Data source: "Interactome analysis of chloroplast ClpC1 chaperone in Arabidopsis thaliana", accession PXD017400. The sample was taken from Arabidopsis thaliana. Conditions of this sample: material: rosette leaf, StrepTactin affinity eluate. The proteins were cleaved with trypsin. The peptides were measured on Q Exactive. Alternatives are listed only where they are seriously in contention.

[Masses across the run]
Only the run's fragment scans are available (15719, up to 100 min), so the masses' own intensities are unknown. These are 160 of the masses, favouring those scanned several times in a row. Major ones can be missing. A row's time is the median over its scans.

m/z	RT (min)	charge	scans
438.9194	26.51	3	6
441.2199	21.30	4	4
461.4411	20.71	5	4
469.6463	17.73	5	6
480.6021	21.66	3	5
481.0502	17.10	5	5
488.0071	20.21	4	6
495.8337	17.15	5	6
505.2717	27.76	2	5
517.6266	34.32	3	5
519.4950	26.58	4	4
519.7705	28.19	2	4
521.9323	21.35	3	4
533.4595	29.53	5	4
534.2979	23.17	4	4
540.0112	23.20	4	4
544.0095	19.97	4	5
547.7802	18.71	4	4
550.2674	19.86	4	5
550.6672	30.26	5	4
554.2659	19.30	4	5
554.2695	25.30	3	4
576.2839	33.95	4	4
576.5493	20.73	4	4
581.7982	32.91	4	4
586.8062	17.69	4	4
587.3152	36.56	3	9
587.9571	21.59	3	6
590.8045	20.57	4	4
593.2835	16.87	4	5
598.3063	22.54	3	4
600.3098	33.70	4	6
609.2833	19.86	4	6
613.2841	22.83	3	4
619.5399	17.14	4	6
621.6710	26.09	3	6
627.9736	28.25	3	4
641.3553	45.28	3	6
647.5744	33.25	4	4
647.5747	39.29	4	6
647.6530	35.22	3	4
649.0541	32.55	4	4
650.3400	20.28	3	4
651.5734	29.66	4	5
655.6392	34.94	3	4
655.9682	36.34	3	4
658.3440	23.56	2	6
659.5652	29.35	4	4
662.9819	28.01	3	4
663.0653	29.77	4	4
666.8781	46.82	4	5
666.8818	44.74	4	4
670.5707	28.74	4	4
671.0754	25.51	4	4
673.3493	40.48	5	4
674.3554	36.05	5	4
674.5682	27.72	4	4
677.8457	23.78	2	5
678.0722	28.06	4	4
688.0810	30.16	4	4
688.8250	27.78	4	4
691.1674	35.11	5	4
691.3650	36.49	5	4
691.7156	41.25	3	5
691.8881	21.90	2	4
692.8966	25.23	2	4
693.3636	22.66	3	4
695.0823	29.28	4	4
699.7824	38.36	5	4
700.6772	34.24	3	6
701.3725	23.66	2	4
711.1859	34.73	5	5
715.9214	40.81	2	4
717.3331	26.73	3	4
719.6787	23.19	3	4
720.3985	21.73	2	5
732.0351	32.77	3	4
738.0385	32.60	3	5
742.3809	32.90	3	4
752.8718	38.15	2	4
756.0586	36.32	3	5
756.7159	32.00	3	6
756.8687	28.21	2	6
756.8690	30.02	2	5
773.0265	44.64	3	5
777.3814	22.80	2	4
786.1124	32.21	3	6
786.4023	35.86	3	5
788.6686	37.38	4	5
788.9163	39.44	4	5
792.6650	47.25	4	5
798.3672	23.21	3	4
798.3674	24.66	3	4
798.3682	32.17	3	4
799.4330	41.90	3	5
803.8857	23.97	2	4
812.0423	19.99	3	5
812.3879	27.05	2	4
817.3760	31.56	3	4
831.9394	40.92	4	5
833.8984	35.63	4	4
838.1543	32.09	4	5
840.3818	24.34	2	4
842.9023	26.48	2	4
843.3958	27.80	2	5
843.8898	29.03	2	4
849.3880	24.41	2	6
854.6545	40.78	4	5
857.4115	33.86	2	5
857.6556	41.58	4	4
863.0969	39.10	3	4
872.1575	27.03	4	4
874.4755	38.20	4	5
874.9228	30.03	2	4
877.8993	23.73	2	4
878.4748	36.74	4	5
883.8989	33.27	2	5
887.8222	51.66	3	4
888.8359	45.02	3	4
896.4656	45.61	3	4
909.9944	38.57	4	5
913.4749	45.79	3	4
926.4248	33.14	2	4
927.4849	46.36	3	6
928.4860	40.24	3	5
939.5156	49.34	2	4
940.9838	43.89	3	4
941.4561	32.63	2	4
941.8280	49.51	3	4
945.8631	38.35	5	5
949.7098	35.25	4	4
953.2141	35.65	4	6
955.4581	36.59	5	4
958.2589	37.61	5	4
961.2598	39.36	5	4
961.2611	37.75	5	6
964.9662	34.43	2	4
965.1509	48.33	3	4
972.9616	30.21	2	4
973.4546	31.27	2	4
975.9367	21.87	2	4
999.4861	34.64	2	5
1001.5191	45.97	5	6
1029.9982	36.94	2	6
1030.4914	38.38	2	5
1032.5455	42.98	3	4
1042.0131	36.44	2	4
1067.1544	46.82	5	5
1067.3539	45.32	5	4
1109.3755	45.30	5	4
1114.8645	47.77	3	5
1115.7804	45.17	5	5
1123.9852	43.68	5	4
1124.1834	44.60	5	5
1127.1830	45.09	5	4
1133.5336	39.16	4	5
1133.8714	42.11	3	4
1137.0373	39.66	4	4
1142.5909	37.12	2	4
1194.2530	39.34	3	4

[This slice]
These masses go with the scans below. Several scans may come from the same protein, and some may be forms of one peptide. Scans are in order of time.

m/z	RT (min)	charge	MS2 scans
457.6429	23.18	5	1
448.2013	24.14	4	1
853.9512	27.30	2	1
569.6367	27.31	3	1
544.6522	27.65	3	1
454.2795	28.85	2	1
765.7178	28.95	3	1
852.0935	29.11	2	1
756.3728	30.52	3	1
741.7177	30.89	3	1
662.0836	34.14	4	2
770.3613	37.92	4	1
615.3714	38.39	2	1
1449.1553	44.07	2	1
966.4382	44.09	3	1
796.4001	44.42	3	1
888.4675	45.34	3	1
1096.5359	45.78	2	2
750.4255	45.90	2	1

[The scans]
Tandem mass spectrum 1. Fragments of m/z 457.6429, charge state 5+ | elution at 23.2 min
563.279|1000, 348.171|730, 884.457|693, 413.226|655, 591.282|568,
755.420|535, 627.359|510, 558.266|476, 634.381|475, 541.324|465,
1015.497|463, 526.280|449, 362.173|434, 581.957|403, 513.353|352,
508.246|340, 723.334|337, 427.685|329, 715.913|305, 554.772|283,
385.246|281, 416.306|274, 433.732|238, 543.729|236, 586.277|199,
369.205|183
Peptide matches:
- DRQWHMYSVTDRPVPIKR | fairly high
From: Acetyl-CoA carboxylase 2 (ACC2, F4I1L3)
Explained peaks:
416.306: y3
513.353: y4
541.324: y9²⁺
634.381: y11²⁺
715.913: y12²⁺
586.277: b4
723.334: b5
362.173: b5²⁺
427.685: b6²⁺
558.266: b13³⁺
591.282: b14³⁺
543.729: b8-H2O²⁺

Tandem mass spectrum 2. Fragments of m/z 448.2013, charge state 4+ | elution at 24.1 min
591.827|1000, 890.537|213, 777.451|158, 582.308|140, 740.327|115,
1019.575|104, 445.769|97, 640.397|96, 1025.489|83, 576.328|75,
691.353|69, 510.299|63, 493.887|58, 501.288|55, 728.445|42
Peptide matches:
- FYGMEHGGGYDSWRK | fairly high
From: Acetyl-CoA carboxylase 2 (ACC2, F4I1L3)
Explained peaks:
576.328: y4
691.353: y5
1025.489: y9
740.327: y13²⁺
493.887: y13³⁺

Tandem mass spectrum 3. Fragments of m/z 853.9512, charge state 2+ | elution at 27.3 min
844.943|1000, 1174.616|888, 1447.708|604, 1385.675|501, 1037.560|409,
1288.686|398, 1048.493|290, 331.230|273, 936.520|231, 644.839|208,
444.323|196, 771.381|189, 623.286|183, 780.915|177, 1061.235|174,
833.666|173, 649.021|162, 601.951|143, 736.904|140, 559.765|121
Peptide matches:
- FSALNHTNYSQLALK | high
From: Acetyl-CoA carboxylase 2 (ACC2, F4I1L3)
Explained peaks:
331.230: y3
444.323: y4
936.520: y8
1037.560: y9
1174.616: y10
1288.686: y11
644.839: y11²⁺
736.904: y13²⁺
771.381: b7
1048.493: b9
1447.708: b13
623.286: b11-H2O²⁺
844.943: prec-H2O²⁺

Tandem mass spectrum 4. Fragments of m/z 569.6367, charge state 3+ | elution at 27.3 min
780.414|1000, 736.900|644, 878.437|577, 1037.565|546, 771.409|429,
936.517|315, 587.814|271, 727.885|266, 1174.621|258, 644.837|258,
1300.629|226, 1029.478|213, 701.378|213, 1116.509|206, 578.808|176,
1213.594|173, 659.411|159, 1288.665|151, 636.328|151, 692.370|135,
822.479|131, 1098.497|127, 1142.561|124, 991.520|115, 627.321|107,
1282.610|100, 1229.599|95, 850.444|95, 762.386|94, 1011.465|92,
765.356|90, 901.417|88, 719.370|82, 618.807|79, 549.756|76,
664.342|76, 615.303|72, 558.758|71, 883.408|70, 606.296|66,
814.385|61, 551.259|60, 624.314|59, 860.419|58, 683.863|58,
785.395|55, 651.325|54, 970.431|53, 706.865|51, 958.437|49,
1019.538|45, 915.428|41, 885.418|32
The same neutral mass as scan 3, at another charge and at about the same time. Shared peaks include scan 3's y8, y9, y10, y11, y11²⁺ and y13²⁺.
Peptide matches:
- FSALNHTNYSQLALK | high
From: Acetyl-CoA carboxylase 2 (ACC2, F4I1L3)
Explained peaks:
659.411: y6
822.479: y7
936.517: y8
1037.565: y9
1174.621: y10
587.814: y10²⁺
1288.665: y11
644.837: y11²⁺
701.378: y12²⁺
736.900: y13²⁺
780.414: y14²⁺
885.418: b8
578.808: y10-H2O²⁺
636.328: y11-NH3²⁺
692.370: y12-H2O²⁺
727.885: y13-H2O²⁺
771.409: y14-H2O²⁺

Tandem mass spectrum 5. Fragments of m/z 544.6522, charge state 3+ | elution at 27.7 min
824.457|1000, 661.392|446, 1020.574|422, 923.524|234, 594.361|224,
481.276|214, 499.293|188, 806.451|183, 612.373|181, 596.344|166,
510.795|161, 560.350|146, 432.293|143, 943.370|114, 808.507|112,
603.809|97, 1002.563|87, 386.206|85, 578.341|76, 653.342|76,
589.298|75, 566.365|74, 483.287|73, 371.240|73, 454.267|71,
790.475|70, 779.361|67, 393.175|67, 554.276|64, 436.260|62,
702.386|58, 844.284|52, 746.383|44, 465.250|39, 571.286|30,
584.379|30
Peptide matches:
- EKQLLPVYTQIATK | high
From: Acetyl-CoA carboxylase 2 (ACC2, F4I1L3)
Explained peaks:
432.293: y4
560.350: y5
661.392: y6
824.457: y7
923.524: y8
1020.574: y9
510.795: y9²⁺
386.206: b3
499.293: b4
612.373: b5
808.507: b7
806.451: y7-H2O
1002.563: y9-H2O
481.276: b4-H2O
594.361: b5-H2O
790.475: b7-H2O
584.379: a5
589.298: internal-PVYTQ
702.386: internal-PVYTQI

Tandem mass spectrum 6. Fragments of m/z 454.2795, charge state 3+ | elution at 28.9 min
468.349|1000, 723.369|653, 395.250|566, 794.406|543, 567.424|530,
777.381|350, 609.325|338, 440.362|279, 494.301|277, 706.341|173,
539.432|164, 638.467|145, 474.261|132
Peptide matches:
- KLLIVANDVTFK | fairly high
- KLLVIANDVTFK | very low
The fragments do not clearly separate these candidates.
From: Acetyl-CoA carboxylase 2 (ACC2, F4I1L3)
Explained peaks (top candidate):
494.301: y4
609.325: y5
723.369: y6
794.406: y7
567.424: b5
638.467: b6
706.341: y6-NH3
777.381: y7-NH3
539.432: a5

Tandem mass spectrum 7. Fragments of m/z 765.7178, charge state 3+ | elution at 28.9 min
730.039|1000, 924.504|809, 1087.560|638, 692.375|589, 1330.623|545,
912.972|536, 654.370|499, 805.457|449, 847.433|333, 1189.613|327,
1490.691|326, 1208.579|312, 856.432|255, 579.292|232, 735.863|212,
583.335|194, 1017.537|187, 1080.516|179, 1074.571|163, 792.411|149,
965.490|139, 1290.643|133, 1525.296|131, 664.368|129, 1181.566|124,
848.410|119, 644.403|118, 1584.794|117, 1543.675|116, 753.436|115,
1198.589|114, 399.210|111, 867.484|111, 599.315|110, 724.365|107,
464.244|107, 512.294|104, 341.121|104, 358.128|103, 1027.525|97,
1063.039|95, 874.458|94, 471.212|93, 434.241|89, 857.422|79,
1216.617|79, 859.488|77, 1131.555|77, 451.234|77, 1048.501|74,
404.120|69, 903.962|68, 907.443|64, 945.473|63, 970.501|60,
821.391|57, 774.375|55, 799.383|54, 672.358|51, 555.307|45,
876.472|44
Peptide matches:
- HLEAQLLC[Carbamidomethyl]DQYGNVAALHSR | high
From: Acetyl-CoA carboxylase 2 (ACC2, F4I1L3)
Explained peaks:
399.210: y3
512.294: y4
583.335: y5
654.370: y6
753.436: y7
867.484: y8
434.241: y8²⁺
924.504: y9
1087.560: y10
1490.691: y13
451.234: b4
579.292: b5
692.375: b6
805.457: b7
965.490: b8
1080.516: b9
1208.579: b10
821.391: b14²⁺
1198.589: y11-NH3
599.315: y11-H2O²⁺

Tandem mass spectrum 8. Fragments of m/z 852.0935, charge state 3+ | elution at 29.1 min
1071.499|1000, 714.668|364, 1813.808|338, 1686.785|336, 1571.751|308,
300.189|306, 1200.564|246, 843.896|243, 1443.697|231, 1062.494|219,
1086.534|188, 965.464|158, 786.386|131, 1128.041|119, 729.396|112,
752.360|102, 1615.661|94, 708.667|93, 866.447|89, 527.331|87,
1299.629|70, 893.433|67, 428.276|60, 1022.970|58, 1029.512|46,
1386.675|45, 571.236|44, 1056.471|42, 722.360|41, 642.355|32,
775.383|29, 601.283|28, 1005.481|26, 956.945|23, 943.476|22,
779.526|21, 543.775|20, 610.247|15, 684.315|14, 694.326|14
Peptide matches:
- TVVLPDGSVN[Deamidated]GAGSVNGYHSDVVPGR | high
From: Acetyl-CoA carboxylase 2 (ACC2, F4I1L3)
Explained peaks:
527.331: y5
642.355: y6
729.396: y7
866.447: y8
1029.512: y9
1086.534: y10
543.775: y10²⁺
1200.564: y11
1299.629: y12
1386.675: y13
1443.697: y14
722.360: y14²⁺
1571.751: y16
786.386: y16²⁺
1686.785: y17
843.896: y17²⁺
893.433: y18²⁺
965.464: y20²⁺
1022.970: y21²⁺
1071.499: y22²⁺
1128.041: y23²⁺
752.360: y23³⁺
300.189: b3
956.945: b20²⁺
1062.494: y22-H2O²⁺
1005.481: b21-H2O²⁺
571.236: internal-PDGSVN[Deamidated]

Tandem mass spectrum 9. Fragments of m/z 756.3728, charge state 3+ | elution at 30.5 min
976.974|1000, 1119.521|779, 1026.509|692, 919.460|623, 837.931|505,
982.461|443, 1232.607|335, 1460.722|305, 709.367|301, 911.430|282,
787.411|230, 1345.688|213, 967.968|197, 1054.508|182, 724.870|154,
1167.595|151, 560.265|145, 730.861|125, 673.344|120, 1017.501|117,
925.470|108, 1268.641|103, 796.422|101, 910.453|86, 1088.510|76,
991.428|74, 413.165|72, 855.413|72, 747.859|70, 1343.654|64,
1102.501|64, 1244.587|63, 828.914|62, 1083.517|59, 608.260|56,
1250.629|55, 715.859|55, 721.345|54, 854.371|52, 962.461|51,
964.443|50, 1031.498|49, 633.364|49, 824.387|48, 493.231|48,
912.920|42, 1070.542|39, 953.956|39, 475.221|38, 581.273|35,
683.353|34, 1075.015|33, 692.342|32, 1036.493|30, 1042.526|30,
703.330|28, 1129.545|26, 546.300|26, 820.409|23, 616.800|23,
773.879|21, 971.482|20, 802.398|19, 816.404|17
Peptide matches:
- TNVDYTIDLLHASDYRENK | high
From: Acetyl-CoA carboxylase 2 (ACC2, F4I1L3)
Explained peaks:
546.300: y4
709.367: y5
824.387: y6
911.430: y7
982.461: y8
1119.521: y9
560.265: y9²⁺
1232.607: y10
616.800: y10²⁺
1345.688: y11
673.344: y11²⁺
1460.722: y12
730.861: y12²⁺
787.411: y13²⁺
837.931: y14²⁺
919.460: y15²⁺
976.974: y16²⁺
1026.509: y17²⁺
692.342: y5-NH3
964.443: y8-H2O
1102.501: y9-NH3
910.453: y15-H2O²⁺
967.968: y16-H2O²⁺
1075.015: y18-NH3²⁺
413.165: b4-NH3
1017.501: b9-H2O
493.231: internal-DYTI
Looks chimeric with: M[Oxidation]PTLEEYGTNLTK/2 at m/z 756.87, with y7 796.422, y8 925.470, y9 1054.508, y10 1167.595, y11 1268.641

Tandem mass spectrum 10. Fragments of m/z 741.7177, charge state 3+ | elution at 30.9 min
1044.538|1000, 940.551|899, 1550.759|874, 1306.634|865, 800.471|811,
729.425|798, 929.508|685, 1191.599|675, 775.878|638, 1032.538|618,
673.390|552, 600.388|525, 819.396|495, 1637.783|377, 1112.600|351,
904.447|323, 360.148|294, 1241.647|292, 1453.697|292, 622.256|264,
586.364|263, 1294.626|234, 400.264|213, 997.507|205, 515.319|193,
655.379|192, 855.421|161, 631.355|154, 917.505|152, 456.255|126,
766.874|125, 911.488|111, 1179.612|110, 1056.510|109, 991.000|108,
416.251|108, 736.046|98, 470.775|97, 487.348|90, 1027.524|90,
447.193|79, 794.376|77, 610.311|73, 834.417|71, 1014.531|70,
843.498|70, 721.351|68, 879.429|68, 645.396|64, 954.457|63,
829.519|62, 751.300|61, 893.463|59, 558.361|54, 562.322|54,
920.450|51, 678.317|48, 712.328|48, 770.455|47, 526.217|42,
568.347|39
Peptide matches:
- KTSVVASPFDFDEAESLRPK | high
From: Acetyl-CoA carboxylase 2 (ACC2, F4I1L3)
Explained peaks:
400.264: y3
600.388: y5
729.425: y6
800.471: y7
929.508: y8
1044.538: y9
1191.599: y10
1306.634: y11
1453.697: y12
1550.759: y13
775.878: y13²⁺
1637.783: y14
819.396: y14²⁺
904.447: y16²⁺
997.507: y18²⁺
416.251: b4
515.319: b5
586.364: b6
673.390: b7
770.455: b8
917.505: b9
1032.538: b10
1179.612: b11
1294.626: b12
712.328: b13²⁺
911.488: y8-H2O
456.255: y8-H2O²⁺
1027.524: y9-NH3
766.874: y13-H2O²⁺
568.347: b6-H2O
655.379: b7-H2O
1014.531: b10-H2O
558.361: a6
645.396: a7
736.046: prec-NH3³⁺
622.256: internal-PFDFD
751.300: internal-PFDFDE

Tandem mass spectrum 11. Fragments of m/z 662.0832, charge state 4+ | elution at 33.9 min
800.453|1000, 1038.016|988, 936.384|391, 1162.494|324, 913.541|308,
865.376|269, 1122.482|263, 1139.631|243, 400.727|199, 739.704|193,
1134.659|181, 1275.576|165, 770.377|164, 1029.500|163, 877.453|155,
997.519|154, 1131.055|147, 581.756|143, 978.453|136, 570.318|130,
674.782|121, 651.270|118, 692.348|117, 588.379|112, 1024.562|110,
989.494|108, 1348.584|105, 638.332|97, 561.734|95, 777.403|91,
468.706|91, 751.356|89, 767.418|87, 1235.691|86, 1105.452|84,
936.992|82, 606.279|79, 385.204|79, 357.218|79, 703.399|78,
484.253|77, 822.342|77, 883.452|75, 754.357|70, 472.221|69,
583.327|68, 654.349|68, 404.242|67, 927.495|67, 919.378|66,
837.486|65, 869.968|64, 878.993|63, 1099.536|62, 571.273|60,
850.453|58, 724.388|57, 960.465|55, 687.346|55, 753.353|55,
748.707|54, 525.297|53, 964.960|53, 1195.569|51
Peptide matches:
- VDAVWPGWGHASENPELPDALKEK | fairly high
From: Acetyl-CoA carboxylase 2 (ACC2, F4I1L3)
Explained peaks:
588.379: y5
703.399: y6
800.453: y7
400.727: y7²⁺
913.541: y8
1139.631: y10
570.318: y10²⁺
989.494: y18²⁺
1038.016: y19²⁺
692.348: y19³⁺
1131.055: y20²⁺
754.357: y20³⁺
385.204: b4
1024.562: y9-H2O
1029.500: y19-NH3²⁺
472.221: internal-DAVW
606.279: internal-PGWGHA
654.349: internal-PDALKE

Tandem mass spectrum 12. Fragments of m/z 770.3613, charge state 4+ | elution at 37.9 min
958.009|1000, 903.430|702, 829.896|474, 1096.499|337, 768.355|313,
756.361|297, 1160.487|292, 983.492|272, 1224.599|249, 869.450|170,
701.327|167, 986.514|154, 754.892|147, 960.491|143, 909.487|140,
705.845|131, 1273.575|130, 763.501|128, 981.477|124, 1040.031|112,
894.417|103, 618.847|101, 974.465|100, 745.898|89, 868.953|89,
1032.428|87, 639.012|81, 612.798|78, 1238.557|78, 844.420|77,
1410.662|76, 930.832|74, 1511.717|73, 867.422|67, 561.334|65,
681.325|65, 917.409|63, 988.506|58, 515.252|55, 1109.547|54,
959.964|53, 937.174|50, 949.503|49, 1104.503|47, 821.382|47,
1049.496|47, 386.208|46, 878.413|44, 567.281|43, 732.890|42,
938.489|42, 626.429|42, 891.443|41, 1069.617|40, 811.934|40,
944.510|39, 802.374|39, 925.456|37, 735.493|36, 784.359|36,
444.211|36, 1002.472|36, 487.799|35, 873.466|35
Peptide matches:
- GKEEAWTDDQLFFTWKDNVSNYEQK | high
From: Acetyl-CoA carboxylase 2 (ACC2, F4I1L3)
Explained peaks:
567.281: y4
681.325: y5
768.355: y6
867.422: y7
1096.499: y9
1224.599: y10
612.798: y10²⁺
1410.662: y11
705.845: y11²⁺
1511.717: y12
756.361: y12²⁺
829.896: y13²⁺
903.430: y14²⁺
959.964: y15²⁺
444.211: b4
515.252: b5
701.327: b6
802.374: b7
917.409: b8
1032.428: b9
1160.487: b10
1273.575: b11
784.359: b13²⁺
386.208: y3-H2O
821.382: y13-NH3²⁺
894.417: y14-H2O²⁺

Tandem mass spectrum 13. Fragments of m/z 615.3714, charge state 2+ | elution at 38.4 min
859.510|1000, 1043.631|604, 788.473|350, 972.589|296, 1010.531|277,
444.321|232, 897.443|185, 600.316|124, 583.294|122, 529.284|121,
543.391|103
Peptide matches:
- SVAIANMVLALK | high
From: Acetyl-CoA carboxylase 2 (ACC2, F4I1L3)
Explained peaks:
444.321: y4
543.391: y5
788.473: y7
859.510: y8
972.589: y9
1043.631: y10

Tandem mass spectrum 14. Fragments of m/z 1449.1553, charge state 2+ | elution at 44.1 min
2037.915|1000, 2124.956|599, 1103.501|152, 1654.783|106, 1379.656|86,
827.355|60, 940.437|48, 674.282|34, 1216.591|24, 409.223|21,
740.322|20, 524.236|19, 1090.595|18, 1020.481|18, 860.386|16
Peptide matches:
- VGWSDEVSPGNDFQYIYLSSEDYAR | fairly high
From: Acetyl-CoA carboxylase 2 (ACC2, F4I1L3)
Explained peaks:
409.223: y3
740.322: y6
827.355: y7
940.437: y8
1103.501: y9
1216.591: y10
1379.656: y11
1654.783: y13
2037.915: y17
2124.956: y18
674.282: b6
860.386: b8

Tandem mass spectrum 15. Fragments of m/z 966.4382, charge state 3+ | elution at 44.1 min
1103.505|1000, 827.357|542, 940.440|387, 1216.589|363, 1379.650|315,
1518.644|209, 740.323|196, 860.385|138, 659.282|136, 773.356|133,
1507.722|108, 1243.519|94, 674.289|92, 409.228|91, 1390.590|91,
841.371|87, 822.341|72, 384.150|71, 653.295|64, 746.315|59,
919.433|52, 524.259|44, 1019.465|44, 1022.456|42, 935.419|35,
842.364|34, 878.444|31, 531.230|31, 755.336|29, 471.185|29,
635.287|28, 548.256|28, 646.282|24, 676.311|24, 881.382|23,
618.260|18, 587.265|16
The same neutral mass as scan 14, in a different charge state and at about the same time. The peaks in common include scan 14's b6, b8, y6, y7, y8, y9, y10 and y11.
Peptide matches:
- VGWSDEVSPGNDFQYIYLSSEDYAR | high
From: Acetyl-CoA carboxylase 2 (ACC2, F4I1L3)
Explained peaks:
653.295: y5
740.323: y6
827.357: y7
940.440: y8
1103.505: y9
1216.589: y10
1379.650: y11
1507.722: y12
1019.465: y17²⁺
674.289: b6
773.356: b7
860.385: b8
1243.519: b12
1390.590: b13
1518.644: b14
635.287: y5-H2O
755.336: b7-H2O
842.364: b8-H2O
646.282: a6
384.150: internal-PGND
659.282: internal-PGNDFQ

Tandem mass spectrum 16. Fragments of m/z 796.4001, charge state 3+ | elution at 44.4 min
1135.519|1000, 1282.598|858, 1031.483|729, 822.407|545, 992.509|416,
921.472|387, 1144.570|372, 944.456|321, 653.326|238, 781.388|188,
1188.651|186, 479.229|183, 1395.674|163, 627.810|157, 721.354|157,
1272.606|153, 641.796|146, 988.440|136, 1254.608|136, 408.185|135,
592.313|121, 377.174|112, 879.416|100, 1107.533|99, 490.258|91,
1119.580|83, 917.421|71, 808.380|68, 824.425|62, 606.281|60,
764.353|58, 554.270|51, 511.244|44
Peptide matches:
- AGSFGPREDAFFLAVTELAC[Carbamidomethyl]TK | high
From: Acetyl-CoA carboxylase 2 (ACC2, F4I1L3)
Explained peaks:
408.185: y3
479.229: y4
592.313: y5
721.354: y6
822.407: y7
921.472: y8
992.509: y9
917.421: b9
988.440: b10
1135.519: b11
1282.598: b12
641.796: b12²⁺
1395.674: b13

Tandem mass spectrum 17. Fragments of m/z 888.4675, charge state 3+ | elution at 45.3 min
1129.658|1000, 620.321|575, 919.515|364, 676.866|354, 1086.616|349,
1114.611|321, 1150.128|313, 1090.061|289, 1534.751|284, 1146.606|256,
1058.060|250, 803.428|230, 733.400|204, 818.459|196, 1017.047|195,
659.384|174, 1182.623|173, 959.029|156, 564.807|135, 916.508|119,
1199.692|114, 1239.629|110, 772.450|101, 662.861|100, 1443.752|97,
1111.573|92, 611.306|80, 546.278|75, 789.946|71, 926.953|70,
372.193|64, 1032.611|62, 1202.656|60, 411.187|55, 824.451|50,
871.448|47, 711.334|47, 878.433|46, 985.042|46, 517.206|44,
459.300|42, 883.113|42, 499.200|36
Peptide matches:
- TAQALM[Oxidation]DFNREQLPLFIIANWR | fairly high
From: Acetyl-CoA carboxylase 2 (ACC2, F4I1L3)
Explained peaks:
546.278: y4
772.450: y6
919.515: y7
1032.611: y8
1129.658: y9
959.029: y15²⁺
1090.061: y17²⁺
1146.606: y18²⁺
372.193: b4
711.334: b12²⁺
1534.751: b13
1058.060: y17-CH4SO²⁺
1114.611: y18-CH4SO²⁺
Looks chimeric with: RLGHNFVGTEQILLGLIGEGTGIAAK/3 at m/z 888.84, with y9 803.428, b7 824.451, y10 916.508, y12 1086.616, b10 1111.573, b11 1239.629

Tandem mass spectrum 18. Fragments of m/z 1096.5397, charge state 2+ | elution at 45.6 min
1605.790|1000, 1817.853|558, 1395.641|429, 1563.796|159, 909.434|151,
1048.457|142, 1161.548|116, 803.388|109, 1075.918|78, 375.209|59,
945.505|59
Peptide matches:
- FLNPDPISFLENDVSEAER | fairly high
From: Acetyl-CoA carboxylase 2 (ACC2, F4I1L3)
Explained peaks:
1048.457: y9
1161.548: y10
1395.641: y12
1605.790: y14
803.388: y14²⁺
909.434: y16²⁺
375.209: b3
1817.853: b16

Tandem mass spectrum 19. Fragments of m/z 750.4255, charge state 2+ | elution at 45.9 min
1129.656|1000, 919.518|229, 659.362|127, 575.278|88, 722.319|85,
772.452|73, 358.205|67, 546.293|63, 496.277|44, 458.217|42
Against scan 17, the neutral mass is about 1163.54 Da lighter. The peaks in common include that scan's y6, y7 and y9.
Peptide matches:
- EQLPLFIIANWR | fairly high
From: Acetyl-CoA carboxylase 2 (ACC2, F4I1L3)
Explained peaks:
659.362: y5
772.452: y6
919.518: y7
1129.656: y9
458.217: y3-NH3

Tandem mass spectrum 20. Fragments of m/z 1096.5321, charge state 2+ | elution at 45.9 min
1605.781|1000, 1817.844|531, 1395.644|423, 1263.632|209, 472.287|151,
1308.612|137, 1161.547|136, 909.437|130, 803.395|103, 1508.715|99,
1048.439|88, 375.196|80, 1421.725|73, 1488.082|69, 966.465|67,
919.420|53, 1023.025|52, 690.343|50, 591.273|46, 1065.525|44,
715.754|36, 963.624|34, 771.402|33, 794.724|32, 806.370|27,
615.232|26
The same precursor as scan 18 and at about the same time. The peaks in common include scan 18's b16, y9, y10, y12, y14, y14²⁺ and y16²⁺.
Peptide matches:
- FLNPDPISFLENDVSEAER | high
From: Acetyl-CoA carboxylase 2 (ACC2, F4I1L3)
Explained peaks:
591.273: y5
690.343: y6
919.420: y8
1048.439: y9
1161.547: y10
1308.612: y11
1395.644: y12
1508.715: y13
1605.781: y14
803.395: y14²⁺
909.437: y16²⁺
966.465: y17²⁺
375.196: b3
1817.844: b16

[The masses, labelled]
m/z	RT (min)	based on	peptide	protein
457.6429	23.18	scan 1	DRQWHMYSVTDRPVPIKR	ACC2
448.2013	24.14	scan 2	FYGMEHGGGYDSWRK	ACC2
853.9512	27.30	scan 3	FSALNHTNYSQLALK	ACC2
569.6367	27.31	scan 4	FSALNHTNYSQLALK	ACC2
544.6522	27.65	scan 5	EKQLLPVYTQIATK	ACC2
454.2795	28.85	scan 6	KLLIVANDVTFK	ACC2
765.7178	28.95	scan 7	HLEAQLLC[Carbamidomethyl]DQYGNVAALHSR	ACC2
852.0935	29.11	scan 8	TVVLPDGSVN[Deamidated]GAGSVNGYHSDVVPGR	ACC2
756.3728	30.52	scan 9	TNVDYTIDLLHASDYRENK	ACC2
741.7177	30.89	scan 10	KTSVVASPFDFDEAESLRPK	ACC2
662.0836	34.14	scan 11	VDAVWPGWGHASENPELPDALKEK	ACC2
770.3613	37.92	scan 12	GKEEAWTDDQLFFTWKDNVSNYEQK	ACC2
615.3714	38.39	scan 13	SVAIANMVLALK	ACC2
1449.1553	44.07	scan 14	VGWSDEVSPGNDFQYIYLSSEDYAR	ACC2
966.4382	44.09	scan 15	VGWSDEVSPGNDFQYIYLSSEDYAR	ACC2
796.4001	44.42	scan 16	AGSFGPREDAFFLAVTELAC[Carbamidomethyl]TK	ACC2
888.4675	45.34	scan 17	TAQALM[Oxidation]DFNREQLPLFIIANWR	ACC2
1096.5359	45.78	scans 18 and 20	FLNPDPISFLENDVSEAER	ACC2
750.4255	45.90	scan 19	EQLPLFIIANWR	ACC2

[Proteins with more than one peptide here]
- Scans 1, 2, 3, 4, 5, 6, 7, 8, 9, 10, 11, 12, 13, 14, 15, 16, 17, 18, 19 and 20: 17 peptides of Acetyl-CoA carboxylase 2 (ACC2, F4I1L3). These scans cover residues 77-121, 223-246, 373-392, 496-529, 595-606, 616-634, 1083-1097, 1388-1405, 1695-1728, 1755-1779, 2041-2062, 2189-2202 and 2278-2302 of its 2355 residues.